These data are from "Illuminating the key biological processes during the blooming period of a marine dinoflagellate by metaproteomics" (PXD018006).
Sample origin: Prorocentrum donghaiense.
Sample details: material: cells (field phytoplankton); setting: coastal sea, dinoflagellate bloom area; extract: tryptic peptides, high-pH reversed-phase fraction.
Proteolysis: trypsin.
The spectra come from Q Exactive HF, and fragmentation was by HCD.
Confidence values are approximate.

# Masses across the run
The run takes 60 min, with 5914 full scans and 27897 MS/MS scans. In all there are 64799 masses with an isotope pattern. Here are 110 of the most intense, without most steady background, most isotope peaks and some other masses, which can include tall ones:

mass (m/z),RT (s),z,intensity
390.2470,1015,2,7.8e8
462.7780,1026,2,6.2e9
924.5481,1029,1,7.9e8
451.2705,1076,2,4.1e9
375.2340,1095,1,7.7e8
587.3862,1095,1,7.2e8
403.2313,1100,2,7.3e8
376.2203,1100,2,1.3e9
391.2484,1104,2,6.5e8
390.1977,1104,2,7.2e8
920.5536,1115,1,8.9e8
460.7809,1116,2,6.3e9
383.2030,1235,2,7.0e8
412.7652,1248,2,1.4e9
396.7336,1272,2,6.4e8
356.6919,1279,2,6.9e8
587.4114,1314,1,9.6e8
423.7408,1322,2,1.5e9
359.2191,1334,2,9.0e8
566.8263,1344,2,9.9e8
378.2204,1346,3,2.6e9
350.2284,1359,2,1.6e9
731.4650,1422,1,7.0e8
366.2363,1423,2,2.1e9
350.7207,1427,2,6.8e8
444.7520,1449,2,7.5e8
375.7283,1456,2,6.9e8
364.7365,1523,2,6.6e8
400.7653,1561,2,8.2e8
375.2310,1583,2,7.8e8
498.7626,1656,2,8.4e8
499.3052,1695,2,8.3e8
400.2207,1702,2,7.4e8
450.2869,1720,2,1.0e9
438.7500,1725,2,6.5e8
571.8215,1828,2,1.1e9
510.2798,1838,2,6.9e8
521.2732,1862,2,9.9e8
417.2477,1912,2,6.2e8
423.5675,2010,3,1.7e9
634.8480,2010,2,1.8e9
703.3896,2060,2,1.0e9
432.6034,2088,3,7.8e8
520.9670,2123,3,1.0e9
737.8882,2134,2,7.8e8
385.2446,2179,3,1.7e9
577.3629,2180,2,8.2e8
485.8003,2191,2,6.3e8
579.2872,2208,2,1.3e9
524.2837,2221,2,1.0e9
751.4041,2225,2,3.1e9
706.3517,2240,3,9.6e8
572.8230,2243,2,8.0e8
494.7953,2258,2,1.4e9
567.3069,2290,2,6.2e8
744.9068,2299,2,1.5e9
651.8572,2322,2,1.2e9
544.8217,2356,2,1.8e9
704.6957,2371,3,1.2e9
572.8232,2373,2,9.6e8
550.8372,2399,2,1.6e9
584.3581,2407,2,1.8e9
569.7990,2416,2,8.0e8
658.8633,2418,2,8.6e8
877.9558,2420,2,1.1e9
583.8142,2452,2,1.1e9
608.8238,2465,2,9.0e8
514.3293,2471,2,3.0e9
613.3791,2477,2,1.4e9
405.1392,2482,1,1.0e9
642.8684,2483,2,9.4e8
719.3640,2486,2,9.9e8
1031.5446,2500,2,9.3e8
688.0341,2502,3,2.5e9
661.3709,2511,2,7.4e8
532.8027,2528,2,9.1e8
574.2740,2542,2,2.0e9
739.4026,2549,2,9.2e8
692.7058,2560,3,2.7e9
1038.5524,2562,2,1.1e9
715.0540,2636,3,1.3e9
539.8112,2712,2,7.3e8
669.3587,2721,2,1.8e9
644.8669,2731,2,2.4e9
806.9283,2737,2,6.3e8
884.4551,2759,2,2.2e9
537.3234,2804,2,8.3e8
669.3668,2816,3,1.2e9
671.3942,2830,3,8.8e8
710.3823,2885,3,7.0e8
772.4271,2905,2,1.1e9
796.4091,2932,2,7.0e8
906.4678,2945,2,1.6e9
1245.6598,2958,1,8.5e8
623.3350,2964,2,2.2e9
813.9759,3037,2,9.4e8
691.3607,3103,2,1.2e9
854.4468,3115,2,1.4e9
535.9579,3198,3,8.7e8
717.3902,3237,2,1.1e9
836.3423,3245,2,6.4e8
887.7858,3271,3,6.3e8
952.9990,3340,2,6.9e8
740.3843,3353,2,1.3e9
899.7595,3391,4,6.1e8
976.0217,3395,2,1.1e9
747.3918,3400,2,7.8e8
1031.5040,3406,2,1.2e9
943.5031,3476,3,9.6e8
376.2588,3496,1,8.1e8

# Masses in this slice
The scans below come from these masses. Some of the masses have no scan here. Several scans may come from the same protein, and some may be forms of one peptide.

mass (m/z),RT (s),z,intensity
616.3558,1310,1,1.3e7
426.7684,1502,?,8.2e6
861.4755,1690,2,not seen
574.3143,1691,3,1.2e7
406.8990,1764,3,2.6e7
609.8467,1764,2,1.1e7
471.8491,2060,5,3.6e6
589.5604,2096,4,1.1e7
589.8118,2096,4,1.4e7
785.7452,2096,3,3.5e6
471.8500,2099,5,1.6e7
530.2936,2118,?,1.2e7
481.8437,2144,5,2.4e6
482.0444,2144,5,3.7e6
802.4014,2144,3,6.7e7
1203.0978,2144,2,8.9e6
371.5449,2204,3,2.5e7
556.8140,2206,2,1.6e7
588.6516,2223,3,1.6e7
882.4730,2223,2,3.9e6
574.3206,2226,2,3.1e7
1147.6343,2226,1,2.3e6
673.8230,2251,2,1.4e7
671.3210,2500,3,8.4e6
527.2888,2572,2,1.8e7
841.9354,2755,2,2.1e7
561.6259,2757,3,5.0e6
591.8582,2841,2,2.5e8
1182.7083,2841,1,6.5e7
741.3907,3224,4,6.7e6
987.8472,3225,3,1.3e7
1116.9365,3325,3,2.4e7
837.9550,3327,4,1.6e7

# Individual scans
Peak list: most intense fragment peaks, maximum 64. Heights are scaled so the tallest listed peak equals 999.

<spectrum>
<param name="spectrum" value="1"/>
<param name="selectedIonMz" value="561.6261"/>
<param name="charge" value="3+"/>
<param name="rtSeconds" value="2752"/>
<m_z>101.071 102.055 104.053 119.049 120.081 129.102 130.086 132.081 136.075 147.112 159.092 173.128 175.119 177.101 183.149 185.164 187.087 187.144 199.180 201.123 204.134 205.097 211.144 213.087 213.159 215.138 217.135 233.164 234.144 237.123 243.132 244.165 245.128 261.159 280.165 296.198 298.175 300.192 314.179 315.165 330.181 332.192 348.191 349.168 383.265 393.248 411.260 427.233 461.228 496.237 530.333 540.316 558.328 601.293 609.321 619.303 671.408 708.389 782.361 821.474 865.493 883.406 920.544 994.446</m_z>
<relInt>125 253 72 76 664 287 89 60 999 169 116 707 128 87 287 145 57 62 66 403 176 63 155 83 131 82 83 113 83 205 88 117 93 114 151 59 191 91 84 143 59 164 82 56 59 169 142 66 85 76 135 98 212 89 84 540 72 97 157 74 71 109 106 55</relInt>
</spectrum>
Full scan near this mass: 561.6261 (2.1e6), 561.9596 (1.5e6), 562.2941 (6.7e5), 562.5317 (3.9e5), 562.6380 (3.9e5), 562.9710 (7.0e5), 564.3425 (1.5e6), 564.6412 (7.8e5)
Shortlist:
  PLSLFLETYGTEQGK [99%]
Peaks accounted for: imm Q = 101.071 | imm E = 102.055 | imm F = 120.081 | y1-H2O = 129.102 | y1-NH3 = 130.086 | imm Y = 136.075 | y1 = 147.112 | internal-LS-CO = 173.128 | a2 = 183.149 | internal-LS = 201.123 | y2 = 204.134 | b2 = 211.144 | internal-LE-CO = 215.138 | internal-LF-CO = 233.164 | internal-LE = 243.132 | internal-LF = 261.159 | b3-H2O = 280.165 | b3 = 298.175 | y3-H2O = 314.179 | y3-NH3 = 315.165 | internal-SLF-H2O = 330.181 | y3 = 332.192 | internal-SLF = 348.191 | a4 = 383.265 | b4-H2O = 393.248 | b4 = 411.260 | a5 = 530.333 | b5-H2O = 540.316 | b5 = 558.328 | y6-H2O = 601.293 | y6 = 619.303 | b6 = 671.408 | y7 = 782.361 | y8 = 883.406 | y9-H2O = 994.446

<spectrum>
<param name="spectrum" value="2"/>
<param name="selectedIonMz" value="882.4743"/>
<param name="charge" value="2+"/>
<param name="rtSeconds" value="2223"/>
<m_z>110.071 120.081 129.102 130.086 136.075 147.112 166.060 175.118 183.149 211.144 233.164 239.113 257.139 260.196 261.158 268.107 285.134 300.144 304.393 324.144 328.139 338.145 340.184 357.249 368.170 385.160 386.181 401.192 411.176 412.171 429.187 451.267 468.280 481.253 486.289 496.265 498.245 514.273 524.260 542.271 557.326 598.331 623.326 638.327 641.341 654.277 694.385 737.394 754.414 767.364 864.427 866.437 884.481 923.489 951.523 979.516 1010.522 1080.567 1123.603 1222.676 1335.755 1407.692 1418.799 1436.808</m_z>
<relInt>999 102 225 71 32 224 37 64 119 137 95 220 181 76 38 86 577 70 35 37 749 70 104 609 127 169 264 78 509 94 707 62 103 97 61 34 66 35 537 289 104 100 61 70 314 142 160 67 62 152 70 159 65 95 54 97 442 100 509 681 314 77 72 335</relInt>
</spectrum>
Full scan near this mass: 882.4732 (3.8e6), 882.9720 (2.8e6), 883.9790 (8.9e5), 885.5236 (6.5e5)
Shortlist:
  (+43.01)-FHTIVISTQHAEPLK [85%]
Peaks accounted for: imm H = 110.071 | imm F = 120.081 | y1-H2O = 129.102 | y1-NH3 = 130.086 | y1 = 147.112 | internal-PL-CO = 183.149 | internal-PL = 211.144 | internal-HT = 239.113 | y2 = 260.196 | a2 = 300.144 | b2 = 328.139 | internal-HAE = 338.145 | internal-EPL = 340.184 | y3 = 357.249 | a3 = 401.192 | b3-H2O = 411.176 | b3 = 429.187 | internal-HTIV = 451.267 | y4-H2O = 468.280 | y4 = 486.289 | a4 = 514.273 | b4-H2O = 524.260 | b4 = 542.271 | y5 = 557.326 | b5-H2O = 623.326 | b5 = 641.341 | y6 = 694.385 | b6 = 754.414 | y8 = 923.489 | y9 = 1010.522 | y10 = 1123.603 | y11 = 1222.676 | y12 = 1335.755 | b12 = 1407.692 | y13-H2O = 1418.799 | y13 = 1436.808

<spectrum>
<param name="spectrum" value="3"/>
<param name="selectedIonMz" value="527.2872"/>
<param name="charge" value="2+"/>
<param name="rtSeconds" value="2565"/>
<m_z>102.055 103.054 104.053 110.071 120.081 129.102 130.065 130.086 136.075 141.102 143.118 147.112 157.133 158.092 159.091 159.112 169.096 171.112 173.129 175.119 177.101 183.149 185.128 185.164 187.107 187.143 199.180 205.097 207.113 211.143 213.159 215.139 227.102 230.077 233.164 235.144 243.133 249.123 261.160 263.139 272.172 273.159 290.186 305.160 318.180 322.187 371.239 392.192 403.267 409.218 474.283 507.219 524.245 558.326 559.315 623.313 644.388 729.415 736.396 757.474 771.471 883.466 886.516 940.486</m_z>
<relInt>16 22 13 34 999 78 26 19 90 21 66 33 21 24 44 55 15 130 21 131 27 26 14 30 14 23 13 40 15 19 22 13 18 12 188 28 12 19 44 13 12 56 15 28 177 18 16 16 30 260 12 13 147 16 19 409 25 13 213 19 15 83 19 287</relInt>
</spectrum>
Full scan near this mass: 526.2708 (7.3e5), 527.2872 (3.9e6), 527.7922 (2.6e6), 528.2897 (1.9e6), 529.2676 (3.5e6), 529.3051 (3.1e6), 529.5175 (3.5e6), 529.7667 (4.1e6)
Shortlist:
  IGFIVDSFR [99%]
Peaks accounted for: imm F = 120.081 | a2 = 143.118 | y1-NH3 = 158.092 | b2 = 171.112 | y1 = 175.119 | internal-GF-CO = 177.101 | internal-IV-CO = 185.164 | internal-GF = 205.097 | internal-IV = 213.159 | internal-FI-CO = 233.164 | internal-FI = 261.160 | a3 = 290.186 | y2-NH3 = 305.160 | b3 = 318.180 | y2 = 322.187 | y3-NH3 = 392.192 | y3 = 409.218 | y4-NH3 = 507.219 | y4 = 524.245 | y5 = 623.313 | y6 = 736.396 | y7 = 883.466 | y8 = 940.486

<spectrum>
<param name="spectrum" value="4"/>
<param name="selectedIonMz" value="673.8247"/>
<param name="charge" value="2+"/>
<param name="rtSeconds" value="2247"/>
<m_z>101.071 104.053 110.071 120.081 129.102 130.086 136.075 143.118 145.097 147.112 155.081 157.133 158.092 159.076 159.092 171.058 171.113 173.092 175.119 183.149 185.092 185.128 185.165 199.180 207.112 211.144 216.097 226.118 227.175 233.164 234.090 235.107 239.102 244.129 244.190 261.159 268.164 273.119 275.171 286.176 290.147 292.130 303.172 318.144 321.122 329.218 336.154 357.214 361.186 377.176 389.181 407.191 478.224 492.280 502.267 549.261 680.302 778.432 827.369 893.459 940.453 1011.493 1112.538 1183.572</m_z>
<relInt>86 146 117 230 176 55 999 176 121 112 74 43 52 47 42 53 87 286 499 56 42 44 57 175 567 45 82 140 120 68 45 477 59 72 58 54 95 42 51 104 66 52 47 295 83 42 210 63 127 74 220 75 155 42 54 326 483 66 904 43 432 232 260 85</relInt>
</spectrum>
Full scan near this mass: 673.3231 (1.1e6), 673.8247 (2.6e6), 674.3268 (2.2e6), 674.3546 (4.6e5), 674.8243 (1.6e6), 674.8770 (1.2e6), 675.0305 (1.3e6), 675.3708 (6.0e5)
Shortlist:
  YATALFMATSDR [99%]
Peaks accounted for: imm M = 104.053 | imm F = 120.081 | imm Y = 136.075 | internal-AT-CO = 145.097 | internal-AT-H2O = 155.081 | internal-AL-CO = 157.133 | y1-NH3 = 158.092 | internal-AT = 173.092 | y1 = 175.119 | internal-AL = 185.128 | a2 = 207.112 | internal-ATA-H2O = 226.118 | internal-LF-CO = 233.164 | b2 = 235.107 | internal-ATA = 244.129 | internal-LF = 261.159 | internal-TAL-H2O = 268.164 | y2-NH3 = 273.119 | internal-TAL = 286.176 | y2 = 290.147 | b3-H2O = 318.144 | b3 = 336.154 | internal-ATAL = 357.214 | y3 = 377.176 | b4-H2O = 389.181 | b4 = 407.191 | y4 = 478.224 | b5-H2O = 502.267 | y5 = 549.261 | y6 = 680.302 | y7 = 827.369 | y8 = 940.453 | y9 = 1011.493 | y10 = 1112.538 | y11 = 1183.572

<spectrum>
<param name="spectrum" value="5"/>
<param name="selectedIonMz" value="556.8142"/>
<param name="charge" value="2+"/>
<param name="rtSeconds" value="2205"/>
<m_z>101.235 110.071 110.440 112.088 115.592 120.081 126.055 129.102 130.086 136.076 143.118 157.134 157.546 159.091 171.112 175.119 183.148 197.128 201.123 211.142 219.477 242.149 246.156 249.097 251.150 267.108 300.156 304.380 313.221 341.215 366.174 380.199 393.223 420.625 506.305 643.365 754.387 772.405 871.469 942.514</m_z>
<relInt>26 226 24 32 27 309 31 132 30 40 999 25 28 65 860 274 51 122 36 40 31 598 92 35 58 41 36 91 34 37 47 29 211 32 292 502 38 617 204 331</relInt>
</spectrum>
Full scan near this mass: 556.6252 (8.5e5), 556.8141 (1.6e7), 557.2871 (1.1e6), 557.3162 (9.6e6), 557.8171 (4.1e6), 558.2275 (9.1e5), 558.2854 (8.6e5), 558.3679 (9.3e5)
Shortlist:
  GLAVEHLFAR [99%]
Peaks accounted for: imm H = 110.071 | imm R-NH3 = 112.088 | imm F = 120.081 | a2 = 143.118 | b2 = 171.112 | y1 = 175.119 | b3 = 242.149 | y2 = 246.156 | internal-EH-H2O = 249.097 | internal-HL = 251.150 | internal-EH = 267.108 | internal-AVE = 300.156 | a4 = 313.221 | b4 = 341.215 | internal-VEH = 366.174 | y3 = 393.223 | y4 = 506.305 | y5 = 643.365 | y6-H2O = 754.387 | y6 = 772.405 | y7 = 871.469 | y8 = 942.514

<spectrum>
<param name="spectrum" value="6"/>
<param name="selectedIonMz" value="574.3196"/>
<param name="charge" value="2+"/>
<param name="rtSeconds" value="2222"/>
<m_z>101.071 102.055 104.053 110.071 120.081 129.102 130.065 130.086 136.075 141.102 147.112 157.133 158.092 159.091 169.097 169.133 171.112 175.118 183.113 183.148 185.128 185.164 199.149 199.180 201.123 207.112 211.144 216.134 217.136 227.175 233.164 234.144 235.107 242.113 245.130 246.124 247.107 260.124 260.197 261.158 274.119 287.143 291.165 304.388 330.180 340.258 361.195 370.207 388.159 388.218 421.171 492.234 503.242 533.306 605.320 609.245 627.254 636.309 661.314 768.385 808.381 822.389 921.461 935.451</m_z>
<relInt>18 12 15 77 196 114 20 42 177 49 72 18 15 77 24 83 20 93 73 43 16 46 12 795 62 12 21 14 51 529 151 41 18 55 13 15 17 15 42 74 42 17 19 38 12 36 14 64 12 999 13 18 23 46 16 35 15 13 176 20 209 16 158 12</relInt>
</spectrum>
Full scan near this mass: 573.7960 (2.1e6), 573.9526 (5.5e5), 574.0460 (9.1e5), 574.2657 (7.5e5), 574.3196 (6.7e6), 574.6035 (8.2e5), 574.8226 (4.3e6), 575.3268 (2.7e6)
Shortlist:
  LIIFSADPGSK [99%]
Peaks accounted for: imm F = 120.081 | y1-H2O = 129.102 | y1-NH3 = 130.086 | y1 = 147.112 | a2 = 199.180 | internal-FS-CO = 207.112 | y2-H2O = 216.134 | b2 = 227.175 | internal-IF-CO = 233.164 | y2 = 234.144 | internal-FS = 235.107 | internal-PGS = 242.113 | internal-IF = 261.158 | y3 = 291.165 | b3 = 340.258 | y4-H2O = 370.207 | y4 = 388.218 | internal-FSAD = 421.171 | y5 = 503.242 | y7 = 661.314 | y8 = 808.381 | y9 = 921.461

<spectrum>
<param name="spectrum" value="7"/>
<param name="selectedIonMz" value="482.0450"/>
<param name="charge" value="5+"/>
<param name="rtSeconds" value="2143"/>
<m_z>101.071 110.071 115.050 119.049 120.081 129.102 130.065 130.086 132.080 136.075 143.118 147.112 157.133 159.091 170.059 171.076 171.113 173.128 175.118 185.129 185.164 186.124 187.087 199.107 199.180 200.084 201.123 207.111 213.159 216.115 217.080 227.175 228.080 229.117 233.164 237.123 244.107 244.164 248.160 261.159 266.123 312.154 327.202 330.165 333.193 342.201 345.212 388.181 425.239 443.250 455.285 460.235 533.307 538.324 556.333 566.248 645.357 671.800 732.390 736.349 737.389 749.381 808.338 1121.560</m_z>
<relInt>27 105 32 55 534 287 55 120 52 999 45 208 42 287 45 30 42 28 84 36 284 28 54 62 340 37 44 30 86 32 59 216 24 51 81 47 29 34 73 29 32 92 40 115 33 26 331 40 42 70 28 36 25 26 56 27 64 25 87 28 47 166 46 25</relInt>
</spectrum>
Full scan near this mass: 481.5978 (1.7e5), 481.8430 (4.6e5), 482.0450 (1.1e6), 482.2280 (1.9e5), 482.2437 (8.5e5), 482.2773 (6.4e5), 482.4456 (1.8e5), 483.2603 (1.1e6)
Shortlist:
  IIIDTYGGWGAHGGGAFSGKDPTK selected as M+1 [90%]
Peaks accounted for: imm H = 110.071 | internal-GG = 115.050 | imm F = 120.081 | y1-H2O = 129.102 | y1-NH3 = 130.086 | imm Y = 136.075 | y1 = 147.112 | imm W = 159.091 | internal-PT-CO = 171.113 | internal-GK = 186.124 | internal-PT = 199.107 | a2 = 199.180 | internal-ID-CO = 201.123 | internal-GW-CO = 216.115 | internal-DT = 217.080 | b2 = 227.175 | internal-ID = 229.117 | internal-GW = 244.107 | y2 = 248.160 | internal-GAH = 266.123 | internal-IDT-H2O = 312.154 | y3-H2O = 327.202 | internal-IDT = 330.165 | internal-IID = 342.201 | y3 = 345.212 | internal-SGKD = 388.181 | internal-IIDT = 443.250 | b4 = 455.285 | y4 = 460.235 | b5-H2O = 538.324 | b5 = 556.333 | y6 = 645.357 | y7 = 732.390 | y12 = 1121.560

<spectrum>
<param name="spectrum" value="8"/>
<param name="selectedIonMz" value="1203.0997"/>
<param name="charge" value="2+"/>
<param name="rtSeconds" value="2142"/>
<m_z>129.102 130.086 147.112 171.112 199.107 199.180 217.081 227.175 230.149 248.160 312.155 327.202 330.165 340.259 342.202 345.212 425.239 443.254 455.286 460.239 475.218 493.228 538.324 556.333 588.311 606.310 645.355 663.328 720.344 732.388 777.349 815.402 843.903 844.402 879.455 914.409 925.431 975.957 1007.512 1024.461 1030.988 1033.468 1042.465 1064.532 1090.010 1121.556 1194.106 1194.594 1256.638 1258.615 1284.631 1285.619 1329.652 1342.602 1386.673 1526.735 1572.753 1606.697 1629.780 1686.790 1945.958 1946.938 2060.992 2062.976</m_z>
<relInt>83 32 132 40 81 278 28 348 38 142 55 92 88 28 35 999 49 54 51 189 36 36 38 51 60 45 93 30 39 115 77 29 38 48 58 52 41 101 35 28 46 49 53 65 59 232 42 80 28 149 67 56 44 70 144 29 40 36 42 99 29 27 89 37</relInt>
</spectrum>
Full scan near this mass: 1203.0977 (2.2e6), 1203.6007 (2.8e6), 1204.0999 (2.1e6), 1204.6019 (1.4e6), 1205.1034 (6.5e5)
Shortlist:
  IIIDTYGGWGAHGGGAFSGKDPTK [99%]
Peaks accounted for: y1-H2O = 129.102 | y1-NH3 = 130.086 | y1 = 147.112 | internal-PT-CO = 171.112 | internal-PT = 199.107 | a2 = 199.180 | internal-DT = 217.081 | b2 = 227.175 | y2-H2O = 230.149 | y2 = 248.160 | internal-IDT-H2O = 312.155 | y3-H2O = 327.202 | internal-IDT = 330.165 | b3 = 340.259 | internal-IID = 342.202 | y3 = 345.212 | b4 = 455.286 | y4 = 460.239 | internal-IDTY = 493.228 | b5-H2O = 538.324 | b5 = 556.333 | y6 = 645.355 | y7 = 732.388 | y18²⁺ = 843.903 | y18²⁺ isotope = 844.402 | y8 = 879.455 | y19²⁺ = 925.431 | y20²⁺ = 975.957 | y10 = 1007.512 | y21-H2O²⁺ = 1024.461 | b21²⁺ = 1030.988 | y21²⁺ = 1033.468 | y11 = 1064.532 | y22²⁺ = 1090.010 | y12 = 1121.556 | a12 = 1256.638 | y13 = 1258.615 | b12 = 1284.631 | y14 = 1329.652 | y15 = 1386.673 | b16 = 1526.735 | y16 = 1572.753 | y17 = 1629.780 | y18 = 1686.790 | b20 = 1945.958 | b21 = 2060.992

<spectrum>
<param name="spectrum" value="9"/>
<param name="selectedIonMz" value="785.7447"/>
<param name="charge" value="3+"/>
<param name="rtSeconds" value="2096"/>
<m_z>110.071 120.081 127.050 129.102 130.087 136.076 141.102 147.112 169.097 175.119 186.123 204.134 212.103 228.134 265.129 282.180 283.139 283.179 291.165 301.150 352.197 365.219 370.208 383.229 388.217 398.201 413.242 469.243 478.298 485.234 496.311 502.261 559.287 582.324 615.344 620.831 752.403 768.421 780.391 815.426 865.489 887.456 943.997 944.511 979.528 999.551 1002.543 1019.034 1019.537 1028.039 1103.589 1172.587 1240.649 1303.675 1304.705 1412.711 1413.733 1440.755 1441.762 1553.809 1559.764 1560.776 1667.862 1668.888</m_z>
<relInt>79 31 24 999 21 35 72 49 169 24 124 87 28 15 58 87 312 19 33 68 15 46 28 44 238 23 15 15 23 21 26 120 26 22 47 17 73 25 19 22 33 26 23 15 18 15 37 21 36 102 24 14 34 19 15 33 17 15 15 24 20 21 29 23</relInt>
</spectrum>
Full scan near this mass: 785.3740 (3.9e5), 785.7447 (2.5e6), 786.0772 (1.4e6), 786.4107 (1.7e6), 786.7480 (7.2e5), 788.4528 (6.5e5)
Shortlist:
  N(+0.98)GKPALTLFGDHTHLHINPSGK [95%]
Peaks accounted for: imm H = 110.071 | imm F = 120.081 | y1-H2O = 129.102 | y1-NH3 = 130.087 | internal-PA-CO = 141.102 | y1 = 147.112 | internal-PA = 169.097 | y2-H2O = 186.123 | y2 = 204.134 | internal-NP = 212.103 | internal-IN = 228.134 | internal-PAL = 282.180 | b3-H2O = 283.139 | y3 = 291.165 | b3 = 301.150 | internal-THL = 352.197 | y4-H2O = 370.208 | internal-PALT = 383.229 | y4 = 388.217 | b4 = 398.201 | b5 = 469.243 | y5-NH3 = 485.234 | internal-PALTL = 496.311 | y5 = 502.261 | b6 = 582.324 | y6 = 615.344 | y11²⁺ = 620.831 | y7 = 752.403 | y14²⁺ = 780.391 | y8 = 865.489 | y16²⁺ = 887.456 | y17²⁺ = 943.997 | y9 = 1002.543 | y19-H2O²⁺ = 1019.034 | y19-NH3²⁺ = 1019.537 | y19²⁺ = 1028.039 | y10 = 1103.589 | y11 = 1240.649 | y13 = 1412.711 | y14 = 1559.764 | y14 isotope = 1560.776

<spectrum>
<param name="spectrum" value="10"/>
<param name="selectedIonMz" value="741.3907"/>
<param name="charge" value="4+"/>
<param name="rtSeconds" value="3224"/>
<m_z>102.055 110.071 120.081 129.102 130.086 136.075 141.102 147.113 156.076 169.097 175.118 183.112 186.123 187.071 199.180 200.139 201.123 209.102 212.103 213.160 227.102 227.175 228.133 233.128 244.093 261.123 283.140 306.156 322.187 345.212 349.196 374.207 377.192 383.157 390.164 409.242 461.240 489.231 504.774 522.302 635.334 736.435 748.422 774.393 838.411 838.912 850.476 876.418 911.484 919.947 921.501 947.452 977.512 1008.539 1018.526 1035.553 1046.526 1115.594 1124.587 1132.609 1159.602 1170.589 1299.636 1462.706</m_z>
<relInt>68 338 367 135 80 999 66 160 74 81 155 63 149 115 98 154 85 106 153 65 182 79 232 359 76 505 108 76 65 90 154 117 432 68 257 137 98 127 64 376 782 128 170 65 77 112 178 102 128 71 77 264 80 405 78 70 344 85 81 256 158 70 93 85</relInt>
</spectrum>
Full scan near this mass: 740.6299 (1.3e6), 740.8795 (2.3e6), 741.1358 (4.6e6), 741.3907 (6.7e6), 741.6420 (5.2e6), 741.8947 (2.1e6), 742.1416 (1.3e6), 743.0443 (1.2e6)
Shortlist:
  FNREETVAVLLNLDAGSPNANTISLFR selected as M+1 [95%]
  FNREETVAVLLN(+0.98)LDAGSPNANTISLFR [5%]
Peaks accounted for (best match): imm E = 102.055 | imm F = 120.081 | y1 = 175.118 | internal-DAG = 244.093 | internal-PNA = 283.140 | y2 = 322.187 | y4 = 522.302 | y6 = 736.435 | y7 = 850.476 | b7 = 876.418 | b8 = 947.452 | y9-NH3 = 1018.526 | y9 = 1035.553 | b9 = 1046.526 | y10 = 1132.609 | b10 = 1159.602

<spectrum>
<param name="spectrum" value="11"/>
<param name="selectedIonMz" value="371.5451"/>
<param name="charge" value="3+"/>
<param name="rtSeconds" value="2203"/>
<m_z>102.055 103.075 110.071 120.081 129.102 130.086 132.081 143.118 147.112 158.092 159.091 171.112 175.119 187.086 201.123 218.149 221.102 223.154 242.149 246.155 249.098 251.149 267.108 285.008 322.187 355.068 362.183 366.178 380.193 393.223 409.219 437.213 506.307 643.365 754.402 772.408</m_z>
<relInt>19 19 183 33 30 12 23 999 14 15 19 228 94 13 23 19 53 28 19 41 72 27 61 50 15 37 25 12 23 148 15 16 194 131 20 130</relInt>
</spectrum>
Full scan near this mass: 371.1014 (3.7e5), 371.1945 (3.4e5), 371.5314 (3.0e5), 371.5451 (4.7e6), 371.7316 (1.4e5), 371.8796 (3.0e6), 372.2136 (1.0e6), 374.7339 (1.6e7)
Same neutral mass as scan 5, at another charge and at about the same time. The peaks in common include that scan's b2, b3, y1, y2, y3, y4, y5 and y6.
Shortlist:
  GLAVEHLFAR [99%]
Peaks accounted for: imm E = 102.055 | imm H = 110.071 | imm F = 120.081 | a2 = 143.118 | y1-NH3 = 158.092 | b2 = 171.112 | y1 = 175.119 | internal-HL-CO = 223.154 | b3 = 242.149 | y2 = 246.155 | internal-EH-H2O = 249.098 | internal-HL = 251.149 | internal-EH = 267.108 | y5²⁺ = 322.187 | internal-EHL-H2O = 362.183 | internal-VEH = 366.178 | internal-EHL = 380.193 | y3 = 393.223 | internal-AVEH = 437.213 | y4 = 506.307 | y5 = 643.365 | y6-H2O = 754.402 | y6 = 772.408

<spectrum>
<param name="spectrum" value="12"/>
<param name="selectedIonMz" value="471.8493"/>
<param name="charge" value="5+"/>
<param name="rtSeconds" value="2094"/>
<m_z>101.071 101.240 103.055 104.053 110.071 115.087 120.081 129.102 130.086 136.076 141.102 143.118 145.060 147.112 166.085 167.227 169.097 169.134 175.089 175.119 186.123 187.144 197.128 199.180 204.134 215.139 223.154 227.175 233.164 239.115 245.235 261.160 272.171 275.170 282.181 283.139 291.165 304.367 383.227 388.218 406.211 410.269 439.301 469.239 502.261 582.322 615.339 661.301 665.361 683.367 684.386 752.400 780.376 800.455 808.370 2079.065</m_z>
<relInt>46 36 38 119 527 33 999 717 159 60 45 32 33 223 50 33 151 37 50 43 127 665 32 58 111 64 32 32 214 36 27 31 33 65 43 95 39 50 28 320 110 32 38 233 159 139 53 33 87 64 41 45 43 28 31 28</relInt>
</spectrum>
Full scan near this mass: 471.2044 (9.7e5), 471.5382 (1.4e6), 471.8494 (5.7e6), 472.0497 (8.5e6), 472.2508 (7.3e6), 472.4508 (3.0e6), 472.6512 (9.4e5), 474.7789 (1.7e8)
The same neutral mass as scan 9, at another charge and at about the same time. Shared peaks include that scan's b6, y1, y2, y3, y4, y5, y6 and y7.
Shortlist:
  N(+0.98)GKPALTLFGDHTHLHINPSGK [95%]
Peaks accounted for: imm H = 110.071 | imm F = 120.081 | y1-H2O = 129.102 | y1-NH3 = 130.086 | internal-PA-CO = 141.102 | a2 = 145.060 | y1 = 147.112 | internal-PA = 169.097 | y2-H2O = 186.123 | internal-LT-CO = 187.144 | internal-LT-H2O = 197.128 | y2 = 204.134 | internal-LT = 215.139 | internal-LF-CO = 233.164 | internal-LF = 261.160 | internal-PAL = 282.181 | b3-H2O = 283.139 | y3 = 291.165 | internal-PALT = 383.227 | y4 = 388.218 | b5 = 469.239 | y5 = 502.261 | b6 = 582.322 | y6 = 615.339 | b7-H2O = 665.361 | b7 = 683.367 | y7 = 752.400

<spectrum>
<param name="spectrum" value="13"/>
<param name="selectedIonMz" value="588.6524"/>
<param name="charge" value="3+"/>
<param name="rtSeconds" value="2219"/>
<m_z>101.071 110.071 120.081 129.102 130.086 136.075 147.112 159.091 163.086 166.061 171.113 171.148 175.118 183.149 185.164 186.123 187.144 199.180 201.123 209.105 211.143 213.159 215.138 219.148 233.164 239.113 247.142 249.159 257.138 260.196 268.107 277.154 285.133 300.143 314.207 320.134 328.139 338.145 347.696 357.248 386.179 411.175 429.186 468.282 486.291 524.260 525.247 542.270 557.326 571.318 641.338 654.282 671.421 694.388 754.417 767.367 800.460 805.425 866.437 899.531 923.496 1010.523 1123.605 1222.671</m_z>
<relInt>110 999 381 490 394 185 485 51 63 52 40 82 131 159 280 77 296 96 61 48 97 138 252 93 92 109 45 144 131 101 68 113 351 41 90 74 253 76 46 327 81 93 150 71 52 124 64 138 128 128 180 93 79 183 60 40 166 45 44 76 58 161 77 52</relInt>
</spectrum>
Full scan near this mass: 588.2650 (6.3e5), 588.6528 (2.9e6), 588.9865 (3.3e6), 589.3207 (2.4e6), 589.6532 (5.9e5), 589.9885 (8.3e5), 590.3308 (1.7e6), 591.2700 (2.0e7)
Same neutral mass as scan 2, at another charge and at about the same time. Shared peaks include scan 2's y3, y4, y5, y6, y8, y9, y10 and y11.
Shortlist:
  (+43.01)-FHTIVISTQHAEPLK [85%]
Peaks accounted for: imm Q = 101.071 | imm H = 110.071 | imm F = 120.081 | y1-H2O = 129.102 | y1-NH3 = 130.086 | y1 = 147.112 | a1 = 163.086 | internal-PL-CO = 183.149 | internal-IV-CO = 185.164 | internal-TI-CO = 187.144 | internal-IS = 201.123 | internal-PL = 211.143 | internal-IV = 213.159 | internal-TI = 215.138 | internal-HT = 239.113 | y2 = 260.196 | a2 = 300.143 | internal-TIV = 314.207 | internal-HAE-H2O = 320.134 | b2 = 328.139 | internal-HAE = 338.145 | y6²⁺ = 347.696 | y3 = 357.248 | b3-H2O = 411.175 | b3 = 429.186 | y4-H2O = 468.282 | y4 = 486.291 | b4-H2O = 524.260 | b4 = 542.270 | y5 = 557.326 | b5 = 641.338 | y6 = 694.388 | b6 = 754.417 | y8 = 923.496 | y9 = 1010.523 | y10 = 1123.605 | y11 = 1222.671

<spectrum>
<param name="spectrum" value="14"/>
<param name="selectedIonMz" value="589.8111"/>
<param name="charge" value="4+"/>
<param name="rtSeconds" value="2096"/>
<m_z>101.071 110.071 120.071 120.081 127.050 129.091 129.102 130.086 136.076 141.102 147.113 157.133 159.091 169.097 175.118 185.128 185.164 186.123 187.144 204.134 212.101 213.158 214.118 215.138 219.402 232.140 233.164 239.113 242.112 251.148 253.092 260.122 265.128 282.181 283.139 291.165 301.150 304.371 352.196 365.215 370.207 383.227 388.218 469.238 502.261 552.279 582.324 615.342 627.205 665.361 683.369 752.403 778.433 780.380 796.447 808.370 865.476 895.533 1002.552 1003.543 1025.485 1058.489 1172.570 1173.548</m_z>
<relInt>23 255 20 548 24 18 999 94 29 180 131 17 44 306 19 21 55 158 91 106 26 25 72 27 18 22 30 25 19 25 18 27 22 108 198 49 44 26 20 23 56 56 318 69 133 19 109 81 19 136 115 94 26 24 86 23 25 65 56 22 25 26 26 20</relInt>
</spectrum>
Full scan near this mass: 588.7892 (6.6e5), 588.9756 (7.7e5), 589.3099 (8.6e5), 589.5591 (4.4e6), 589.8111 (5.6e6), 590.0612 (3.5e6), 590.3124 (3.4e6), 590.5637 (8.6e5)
Shortlist:
  N(+0.98)GKPALTLFGDHTHLHINPSGK selected as M+1 [90%]
Peaks accounted for: imm H = 110.071 | imm F = 120.081 | y1-H2O = 129.102 | y1-NH3 = 130.086 | internal-PA-CO = 141.102 | y1 = 147.113 | internal-AL-CO = 157.133 | internal-PA = 169.097 | internal-AL = 185.128 | y2-H2O = 186.123 | internal-LT-CO = 187.144 | y2 = 204.134 | internal-NP = 212.101 | internal-LT = 215.138 | internal-HT = 239.113 | internal-PSG = 242.112 | internal-HL = 251.148 | internal-DH = 253.092 | internal-PAL = 282.181 | b3-H2O = 283.139 | y3 = 291.165 | b3 = 301.150 | internal-THL = 352.196 | y4-H2O = 370.207 | internal-PALT = 383.227 | y4 = 388.218 | b5 = 469.238 | y5 = 502.261 | b6 = 582.324 | y6 = 615.342 | b7-H2O = 665.361 | b7 = 683.369 | y7 = 752.403 | b8-H2O = 778.433 | y14²⁺ = 780.380 | b8 = 796.447 | y8 = 865.476 | y9 = 1002.552

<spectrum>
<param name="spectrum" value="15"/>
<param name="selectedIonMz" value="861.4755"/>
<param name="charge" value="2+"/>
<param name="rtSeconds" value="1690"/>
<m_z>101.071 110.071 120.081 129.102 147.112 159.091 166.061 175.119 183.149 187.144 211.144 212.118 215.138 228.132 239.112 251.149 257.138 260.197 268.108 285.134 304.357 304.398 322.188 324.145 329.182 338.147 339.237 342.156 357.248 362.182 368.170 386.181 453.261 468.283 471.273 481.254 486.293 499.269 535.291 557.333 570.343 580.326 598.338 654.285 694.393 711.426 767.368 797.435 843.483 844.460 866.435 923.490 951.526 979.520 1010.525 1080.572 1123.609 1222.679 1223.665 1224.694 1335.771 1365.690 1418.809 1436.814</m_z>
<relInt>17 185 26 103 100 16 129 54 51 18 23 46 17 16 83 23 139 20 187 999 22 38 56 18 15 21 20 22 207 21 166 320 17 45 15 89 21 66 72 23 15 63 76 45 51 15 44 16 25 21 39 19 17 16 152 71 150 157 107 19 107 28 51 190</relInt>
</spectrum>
Shortlist:
  FHTIVISTQHAEPLK selected as M+1 [99%]
Peaks accounted for: imm Q = 101.071 | imm H = 110.071 | imm F = 120.081 | y1-H2O = 129.102 | y1 = 147.112 | internal-PL-CO = 183.149 | internal-TI-CO = 187.144 | internal-PL = 211.144 | internal-TI = 215.138 | internal-HT = 239.112 | a2 = 257.138 | y2 = 260.197 | b2 = 285.134 | internal-HAE = 338.147 | y3-H2O = 339.237 | y3 = 357.248 | b3-H2O = 368.170 | b3 = 386.181 | y4-H2O = 468.283 | a4 = 471.273 | b4-H2O = 481.254 | y4 = 486.293 | b4 = 499.269 | y5 = 557.333 | a5 = 570.343 | b5-H2O = 580.326 | b5 = 598.338 | y6 = 694.393 | b6 = 711.426 | y8 = 923.490 | y9 = 1010.525 | y10 = 1123.609 | y11 = 1222.679 | y12 = 1335.771 | y13-H2O = 1418.809 | y13 = 1436.814

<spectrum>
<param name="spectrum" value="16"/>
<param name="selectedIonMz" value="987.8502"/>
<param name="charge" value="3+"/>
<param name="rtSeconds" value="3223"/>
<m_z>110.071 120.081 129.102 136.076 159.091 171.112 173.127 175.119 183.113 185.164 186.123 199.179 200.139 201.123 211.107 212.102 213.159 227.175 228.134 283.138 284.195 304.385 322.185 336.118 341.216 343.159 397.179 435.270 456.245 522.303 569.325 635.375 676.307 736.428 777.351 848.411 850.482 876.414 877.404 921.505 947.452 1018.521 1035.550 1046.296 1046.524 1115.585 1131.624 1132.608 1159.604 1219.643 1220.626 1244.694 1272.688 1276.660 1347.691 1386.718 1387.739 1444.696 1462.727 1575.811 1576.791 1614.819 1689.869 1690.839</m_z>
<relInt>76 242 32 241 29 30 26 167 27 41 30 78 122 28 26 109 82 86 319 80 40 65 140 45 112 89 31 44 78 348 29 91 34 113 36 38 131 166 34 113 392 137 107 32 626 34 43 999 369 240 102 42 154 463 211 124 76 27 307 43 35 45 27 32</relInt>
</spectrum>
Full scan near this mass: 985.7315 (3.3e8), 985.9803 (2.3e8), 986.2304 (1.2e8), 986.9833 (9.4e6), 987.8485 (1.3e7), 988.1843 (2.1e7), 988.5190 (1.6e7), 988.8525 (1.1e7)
Shortlist:
  FNREETVAVLLNLDAGSPNANTISLFR [99%]
Peaks accounted for: imm F = 120.081 | internal-VA = 171.112 | internal-TV-CO = 173.127 | y1 = 175.119 | internal-TV-H2O = 183.113 | internal-VL-CO = 185.164 | internal-LL-CO = 199.179 | internal-LN-CO = 200.139 | internal-TV = 201.123 | internal-PN = 212.102 | internal-VL = 213.159 | internal-LL = 227.175 | internal-LN = 228.134 | internal-PNA = 283.138 | internal-AVL = 284.195 | y2 = 322.185 | internal-LLN = 341.216 | internal-NLD = 343.159 | internal-PNAN = 397.179 | y3 = 435.270 | internal-LNLD = 456.245 | y4 = 522.303 | b5 = 676.307 | y6 = 736.428 | b6 = 777.351 | y7 = 850.482 | b7 = 876.414 | y8 = 921.505 | b8 = 947.452 | y9-NH3 = 1018.521 | y9 = 1035.550 | b9 = 1046.524 | y10-NH3 = 1115.585 | y10 = 1132.608 | b10 = 1159.604 | y11 = 1219.643 | b23²⁺ = 1220.626 | a11 = 1244.694 | b11 = 1272.688 | y12 = 1276.660 | y13 = 1347.691 | b12 = 1386.718 | y14-H2O = 1444.696 | y14 = 1462.727 | y15 = 1575.811 | b14 = 1614.819 | y16 = 1689.869

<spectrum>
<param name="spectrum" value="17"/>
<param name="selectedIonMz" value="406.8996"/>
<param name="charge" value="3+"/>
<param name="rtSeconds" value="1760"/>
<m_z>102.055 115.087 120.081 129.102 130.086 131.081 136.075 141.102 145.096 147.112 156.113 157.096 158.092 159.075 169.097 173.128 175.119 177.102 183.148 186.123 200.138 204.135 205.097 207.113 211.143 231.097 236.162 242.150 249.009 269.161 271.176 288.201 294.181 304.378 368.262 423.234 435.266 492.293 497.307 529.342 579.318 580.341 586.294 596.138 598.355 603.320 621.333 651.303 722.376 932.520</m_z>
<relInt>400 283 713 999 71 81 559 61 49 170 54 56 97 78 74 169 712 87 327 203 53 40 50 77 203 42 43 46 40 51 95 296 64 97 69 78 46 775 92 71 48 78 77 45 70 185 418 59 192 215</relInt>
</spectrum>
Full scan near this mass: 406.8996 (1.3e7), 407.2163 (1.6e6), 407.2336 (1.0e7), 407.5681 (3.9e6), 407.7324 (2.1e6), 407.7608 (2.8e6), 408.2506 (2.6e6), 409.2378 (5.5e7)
Shortlist:
  TGKPLTEGFLR [99%]
Peaks accounted for: imm E = 102.055 | imm F = 120.081 | a2 = 131.081 | y1-NH3 = 158.092 | b2 = 159.075 | y1 = 175.119 | internal-GF-CO = 177.102 | internal-PL-CO = 183.148 | internal-GK = 186.123 | internal-GF = 205.097 | internal-PL = 211.143 | internal-TE = 231.097 | b3-H2O = 269.161 | y2-NH3 = 271.176 | y2 = 288.201 | y3 = 435.266 | y4 = 492.293 | b5 = 497.307 | b6-H2O = 580.341 | b6 = 598.355 | y5-H2O = 603.320 | y5 = 621.333 | y6 = 722.376 | y8 = 932.520

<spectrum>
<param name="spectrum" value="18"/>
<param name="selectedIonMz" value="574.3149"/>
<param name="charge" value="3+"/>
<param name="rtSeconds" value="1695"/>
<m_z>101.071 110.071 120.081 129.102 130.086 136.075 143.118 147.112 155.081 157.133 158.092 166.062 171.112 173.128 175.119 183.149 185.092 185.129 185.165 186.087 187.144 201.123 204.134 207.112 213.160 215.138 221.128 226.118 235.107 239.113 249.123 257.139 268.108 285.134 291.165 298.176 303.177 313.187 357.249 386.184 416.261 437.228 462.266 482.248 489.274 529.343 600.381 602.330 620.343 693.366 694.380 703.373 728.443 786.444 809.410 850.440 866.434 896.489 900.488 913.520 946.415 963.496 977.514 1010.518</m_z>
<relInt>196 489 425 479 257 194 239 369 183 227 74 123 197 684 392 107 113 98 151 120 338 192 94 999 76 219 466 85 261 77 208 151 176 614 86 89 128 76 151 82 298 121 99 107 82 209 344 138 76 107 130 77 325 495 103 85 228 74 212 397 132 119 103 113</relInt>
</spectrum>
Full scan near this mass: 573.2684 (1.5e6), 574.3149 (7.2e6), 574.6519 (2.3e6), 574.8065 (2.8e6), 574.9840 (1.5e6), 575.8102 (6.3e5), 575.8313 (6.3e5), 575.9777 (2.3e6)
Against scan 2, this peptide measures about 43.01 Da lighter. Shared peaks include that scan's y1, y3, y6 and y9. Moved by the same mass: scan 2's b2 to 285.134, b3 to 386.184.
Shortlist:
  FHTIVISTQHAEPLK [70%]
Peaks accounted for: imm Q = 101.071 | imm H = 110.071 | imm F = 120.081 | y1-H2O = 129.102 | y1-NH3 = 130.086 | y1 = 147.112 | a2 = 257.139 | b2 = 285.134 | y3 = 357.249 | b3 = 386.184 | y6 = 694.380 | y9 = 1010.518

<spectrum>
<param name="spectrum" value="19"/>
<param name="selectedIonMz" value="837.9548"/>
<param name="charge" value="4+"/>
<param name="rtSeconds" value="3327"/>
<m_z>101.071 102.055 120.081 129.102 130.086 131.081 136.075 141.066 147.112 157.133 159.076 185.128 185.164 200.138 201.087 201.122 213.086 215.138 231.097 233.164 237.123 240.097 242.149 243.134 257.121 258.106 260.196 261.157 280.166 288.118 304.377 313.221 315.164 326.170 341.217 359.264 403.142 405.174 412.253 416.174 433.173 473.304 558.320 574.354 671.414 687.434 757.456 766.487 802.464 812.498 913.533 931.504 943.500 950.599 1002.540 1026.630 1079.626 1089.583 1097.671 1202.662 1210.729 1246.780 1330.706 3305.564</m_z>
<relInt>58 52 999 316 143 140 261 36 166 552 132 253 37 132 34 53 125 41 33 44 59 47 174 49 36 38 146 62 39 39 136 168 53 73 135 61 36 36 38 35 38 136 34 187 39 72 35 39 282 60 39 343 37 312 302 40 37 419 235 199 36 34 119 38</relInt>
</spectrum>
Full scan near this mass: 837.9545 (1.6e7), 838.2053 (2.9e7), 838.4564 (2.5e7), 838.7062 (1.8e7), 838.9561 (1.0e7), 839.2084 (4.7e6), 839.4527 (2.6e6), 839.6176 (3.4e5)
Shortlist:
  AIGVAKPLSLFLETYGTEQGALSAEDITNVLK [99%]
Peaks accounted for: imm Q = 101.071 | imm E = 102.055 | imm F = 120.081 | y1-H2O = 129.102 | y1-NH3 = 130.086 | internal-GT-CO = 131.081 | imm Y = 136.075 | internal-GT-H2O = 141.066 | y1 = 147.112 | a2 = 157.133 | internal-GT = 159.076 | b2 = 185.128 | internal-AK = 200.138 | internal-AE = 201.087 | internal-LS = 201.122 | internal-ET-H2O = 213.086 | internal-IT = 215.138 | internal-ET = 231.097 | internal-LF-CO = 233.164 | internal-EQ-H2O = 240.097 | b3 = 242.149 | internal-LE = 243.134 | internal-QGA = 257.121 | internal-EQ = 258.106 | y2 = 260.196 | internal-LF = 261.157 | internal-GTE = 288.118 | a4 = 313.221 | internal-TNV = 315.164 | b4 = 341.217 | y3 = 359.264 | internal-SAED = 403.142 | b5 = 412.253 | internal-GTEQ = 416.174 | y4 = 473.304 | y5 = 574.354 | internal-PLSLFL = 671.414 | y6 = 687.434 | y7 = 802.464 | y8 = 931.504 | b10 = 950.599 | y9 = 1002.540 | y10 = 1089.583 | b11 = 1097.671 | y11 = 1202.662 | y13 = 1330.706

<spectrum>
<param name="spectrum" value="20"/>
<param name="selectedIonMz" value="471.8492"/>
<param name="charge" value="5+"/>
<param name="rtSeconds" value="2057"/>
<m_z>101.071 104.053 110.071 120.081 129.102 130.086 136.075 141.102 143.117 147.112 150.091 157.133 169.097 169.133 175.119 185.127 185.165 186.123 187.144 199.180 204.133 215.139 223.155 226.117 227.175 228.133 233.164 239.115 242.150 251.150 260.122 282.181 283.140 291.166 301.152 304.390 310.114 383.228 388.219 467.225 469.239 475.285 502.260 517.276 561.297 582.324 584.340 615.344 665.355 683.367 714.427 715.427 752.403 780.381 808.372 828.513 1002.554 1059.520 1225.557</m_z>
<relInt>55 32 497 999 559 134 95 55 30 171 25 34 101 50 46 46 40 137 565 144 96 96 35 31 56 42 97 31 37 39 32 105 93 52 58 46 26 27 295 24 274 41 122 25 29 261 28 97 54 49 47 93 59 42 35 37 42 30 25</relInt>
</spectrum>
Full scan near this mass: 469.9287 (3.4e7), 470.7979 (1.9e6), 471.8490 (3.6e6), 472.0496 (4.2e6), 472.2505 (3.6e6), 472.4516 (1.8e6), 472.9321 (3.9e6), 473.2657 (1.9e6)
The same precursor as scan 12. The peaks in common include that scan's b7, y1, y2, y3, y4, y5, y6 and y7.
Shortlist:
  N(+0.98)GKPALTLFGDHTHLHINPSGK [98%]
Peaks accounted for: imm H = 110.071 | imm F = 120.081 | y1-H2O = 129.102 | y1-NH3 = 130.086 | internal-PA-CO = 141.102 | y1 = 147.112 | internal-AL-CO = 157.133 | internal-PA = 169.097 | internal-AL = 185.127 | y2-H2O = 186.123 | internal-LT-CO = 187.144 | y2 = 204.133 | internal-LT = 215.139 | internal-HL-CO = 223.155 | b5-H2O²⁺ = 226.117 | internal-IN = 228.133 | internal-HT = 239.115 | internal-HL = 251.150 | internal-PAL = 282.181 | b3-H2O = 283.140 | y3 = 291.166 | b3 = 301.152 | internal-GDH = 310.114 | internal-PALT = 383.228 | y4 = 388.219 | b5 = 469.239 | y5 = 502.260 | b6 = 582.324 | y6 = 615.344 | b7-H2O = 665.355 | b7 = 683.367 | y7 = 752.403 | y14²⁺ = 780.381 | y9 = 1002.554

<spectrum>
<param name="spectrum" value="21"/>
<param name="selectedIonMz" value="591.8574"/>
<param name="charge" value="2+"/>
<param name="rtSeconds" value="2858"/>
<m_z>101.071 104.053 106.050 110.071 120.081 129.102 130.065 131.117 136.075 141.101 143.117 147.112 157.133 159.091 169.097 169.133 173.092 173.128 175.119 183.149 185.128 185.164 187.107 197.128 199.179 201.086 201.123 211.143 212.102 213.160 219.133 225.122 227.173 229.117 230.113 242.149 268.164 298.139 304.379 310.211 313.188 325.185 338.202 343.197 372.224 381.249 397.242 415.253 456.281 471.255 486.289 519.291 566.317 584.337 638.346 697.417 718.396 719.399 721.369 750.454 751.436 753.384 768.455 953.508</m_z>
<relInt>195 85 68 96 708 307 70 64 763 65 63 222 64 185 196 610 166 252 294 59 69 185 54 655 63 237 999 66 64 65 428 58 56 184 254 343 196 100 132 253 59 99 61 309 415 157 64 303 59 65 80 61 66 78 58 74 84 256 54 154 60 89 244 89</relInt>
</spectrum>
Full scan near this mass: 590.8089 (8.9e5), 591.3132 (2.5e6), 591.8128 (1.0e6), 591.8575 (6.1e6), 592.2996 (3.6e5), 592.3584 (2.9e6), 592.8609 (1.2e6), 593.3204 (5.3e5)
Shortlist:
  LQTQLLAPVLS [98%]
Peaks accounted for: imm Q = 101.071 | y1 = 106.050 | y2-H2O = 201.123 | y2 = 219.133 | b2-NH3 = 225.122 | b2 = 242.149 | internal-APV = 268.164 | internal-PVL = 310.211 | b3-H2O = 325.185 | b3 = 343.197 | internal-LAPV = 381.249 | y4-H2O = 397.242 | y4 = 415.253 | internal-TQLL = 456.281 | b4 = 471.255 | y5 = 486.289 | b5 = 584.337 | b6 = 697.417 | b7-H2O = 750.454 | b7-NH3 = 751.436 | b7 = 768.455

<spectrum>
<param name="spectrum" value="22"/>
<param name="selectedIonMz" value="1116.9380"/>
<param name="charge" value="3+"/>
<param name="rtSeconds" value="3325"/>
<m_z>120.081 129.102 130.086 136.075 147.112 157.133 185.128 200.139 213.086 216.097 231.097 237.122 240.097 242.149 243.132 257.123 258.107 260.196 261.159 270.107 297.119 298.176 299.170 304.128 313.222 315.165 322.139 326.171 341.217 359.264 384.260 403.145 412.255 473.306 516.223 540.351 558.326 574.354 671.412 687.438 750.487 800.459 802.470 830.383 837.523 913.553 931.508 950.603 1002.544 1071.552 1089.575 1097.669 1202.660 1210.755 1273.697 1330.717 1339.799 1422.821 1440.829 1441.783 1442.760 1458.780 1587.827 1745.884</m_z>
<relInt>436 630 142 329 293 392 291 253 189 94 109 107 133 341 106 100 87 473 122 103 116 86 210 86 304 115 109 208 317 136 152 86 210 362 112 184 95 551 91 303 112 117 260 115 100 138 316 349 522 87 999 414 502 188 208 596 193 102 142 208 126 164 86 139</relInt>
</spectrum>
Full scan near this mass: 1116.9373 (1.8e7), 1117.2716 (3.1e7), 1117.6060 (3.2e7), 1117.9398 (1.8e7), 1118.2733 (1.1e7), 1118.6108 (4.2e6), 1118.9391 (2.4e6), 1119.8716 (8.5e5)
The same neutral mass as scan 19, at another charge and at about the same time. The peaks in common include that scan's y5, y6, y7, y8, y9, y10, y11 and y13.
Shortlist:
  AIGVAKPLSLFLETYGTEQGALSAEDITNVLK [99%]
Peaks accounted for: imm F = 120.081 | y1-H2O = 129.102 | y1-NH3 = 130.086 | imm Y = 136.075 | y1 = 147.112 | a2 = 157.133 | b2 = 185.128 | internal-AK = 200.139 | internal-ET-H2O = 213.086 | internal-TN = 216.097 | internal-ET = 231.097 | internal-EQ-H2O = 240.097 | b3 = 242.149 | internal-LE = 243.132 | internal-QGA = 257.123 | internal-EQ = 258.107 | y2 = 260.196 | internal-LF = 261.159 | internal-PLS = 298.176 | internal-TYG-H2O = 304.128 | a4 = 313.222 | internal-TNV = 315.165 | internal-TYG = 322.139 | b4 = 341.217 | y3 = 359.264 | a5 = 384.260 | internal-SAED = 403.145 | b5 = 412.255 | y4 = 473.306 | b6 = 540.351 | internal-PLSLF = 558.326 | y5 = 574.354 | internal-PLSLFL = 671.412 | y6 = 687.438 | b8 = 750.487 | y7 = 802.470 | b9 = 837.523 | y8 = 931.508 | b10 = 950.603 | y9 = 1002.544 | y10 = 1089.575 | b11 = 1097.669 | y11 = 1202.660 | b12 = 1210.755 | y12 = 1273.697 | y13 = 1330.717 | b13 = 1339.799 | b14-H2O = 1422.821 | y14 = 1458.780 | y15 = 1587.827 | y17 = 1745.884

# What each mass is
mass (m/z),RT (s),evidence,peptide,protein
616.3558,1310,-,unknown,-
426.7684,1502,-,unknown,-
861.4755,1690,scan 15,FHTIVISTQHAEPLK selected as M+1,methionine adenosyltransferase (A0ABN9QCR5)
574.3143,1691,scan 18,FHTIVISTQHAEPLK (uncertain),"methionine adenosyltransferase (A0ABN9QCR5), if the peptide is right"
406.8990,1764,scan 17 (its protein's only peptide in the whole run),TGKPLTEGFLR,Uncharacterized protein (A0ABN9QRI9) (rests on one peptide)
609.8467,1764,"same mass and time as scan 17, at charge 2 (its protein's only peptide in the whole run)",TGKPLTEGFLR,Uncharacterized protein (A0ABN9QRI9) (rests on one peptide)
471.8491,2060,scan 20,N(+0.98)GKPALTLFGDHTHLHINPSGK,methionine adenosyltransferase (A0ABN9QCR5)
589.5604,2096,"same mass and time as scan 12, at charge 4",N(+0.98)GKPALTLFGDHTHLHINPSGK,methionine adenosyltransferase (A0ABN9QCR5)
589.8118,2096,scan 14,N(+0.98)GKPALTLFGDHTHLHINPSGK selected as M+1,methionine adenosyltransferase (A0ABN9QCR5)
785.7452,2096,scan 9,N(+0.98)GKPALTLFGDHTHLHINPSGK,methionine adenosyltransferase (A0ABN9QCR5)
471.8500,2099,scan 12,N(+0.98)GKPALTLFGDHTHLHINPSGK,methionine adenosyltransferase (A0ABN9QCR5)
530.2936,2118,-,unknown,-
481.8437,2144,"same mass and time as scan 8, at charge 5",IIIDTYGGWGAHGGGAFSGKDPTK,methionine adenosyltransferase (A0ABN9QCR5)
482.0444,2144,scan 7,IIIDTYGGWGAHGGGAFSGKDPTK selected as M+1,methionine adenosyltransferase (A0ABN9QCR5)
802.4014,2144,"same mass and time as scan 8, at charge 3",IIIDTYGGWGAHGGGAFSGKDPTK,methionine adenosyltransferase (A0ABN9QCR5)
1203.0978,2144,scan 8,IIIDTYGGWGAHGGGAFSGKDPTK,methionine adenosyltransferase (A0ABN9QCR5)
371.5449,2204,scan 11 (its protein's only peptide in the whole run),GLAVEHLFAR,Sucrose phosphatase-like domain-containing protein (A0ABN9W7S5) (rests on one peptide)
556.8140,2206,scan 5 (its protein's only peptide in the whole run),GLAVEHLFAR,Sucrose phosphatase-like domain-containing protein (A0ABN9W7S5) (rests on one peptide)
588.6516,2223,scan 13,(+43.01)-FHTIVISTQHAEPLK,methionine adenosyltransferase (A0ABN9QCR5)
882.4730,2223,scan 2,(+43.01)-FHTIVISTQHAEPLK,methionine adenosyltransferase (A0ABN9QCR5)
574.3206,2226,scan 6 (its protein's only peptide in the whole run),LIIFSADPGSK,K Homology domain-containing protein (A0ABN9WEC0) (rests on one peptide)
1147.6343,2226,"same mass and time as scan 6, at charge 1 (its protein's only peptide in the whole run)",LIIFSADPGSK,K Homology domain-containing protein (A0ABN9WEC0) (rests on one peptide)
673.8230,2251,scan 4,YATALFMATSDR,Uncharacterized protein (A0ABN9YAU3)
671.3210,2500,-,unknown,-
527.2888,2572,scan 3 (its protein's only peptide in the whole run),IGFIVDSFR,PUM-HD domain-containing protein (A0ABN9RJS2) (rests on one peptide)
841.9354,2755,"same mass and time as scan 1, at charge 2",PLSLFLETYGTEQGK,methionine adenosyltransferase (A0ABN9QCR5)
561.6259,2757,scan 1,PLSLFLETYGTEQGK,methionine adenosyltransferase (A0ABN9QCR5)
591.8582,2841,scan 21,LQTQLLAPVLS,Uncharacterized protein (A0ABN9YAU3)
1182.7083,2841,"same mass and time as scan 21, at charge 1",LQTQLLAPVLS,Uncharacterized protein (A0ABN9YAU3)
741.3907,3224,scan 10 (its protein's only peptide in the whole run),FNREETVAVLLNLDAGSPNANTISLFR selected as M+1,Uncharacterized protein (A0ABN9WJJ4) (rests on one peptide)
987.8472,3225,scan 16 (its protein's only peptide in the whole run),FNREETVAVLLNLDAGSPNANTISLFR,Uncharacterized protein (A0ABN9WJJ4) (rests on one peptide)
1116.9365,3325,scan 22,AIGVAKPLSLFLETYGTEQGALSAEDITNVLK,a variant or close relative of methionine adenosyltransferase (A0ABN9QCR5)
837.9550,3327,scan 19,AIGVAKPLSLFLETYGTEQGALSAEDITNVLK,a variant or close relative of methionine adenosyltransferase (A0ABN9QCR5)

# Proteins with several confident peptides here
- Scans 1, 2, 7, 8, 9, 12, 13, 14, 15, 19, 20 and 22: 5 peptides of methionine adenosyltransferase (PCOR1329_LOCUS9943, A0ABN9QCR5, Prorocentrum cordatum) or of its close relatives. Scan 18 may belong here too.
- Scans 4 and 21: 2 peptides of Uncharacterized protein (PCOR1329_LOCUS84160, A0ABN9YAU3, Prorocentrum cordatum). These scans cover residues 57-68 and 220-230 of its 230 residues.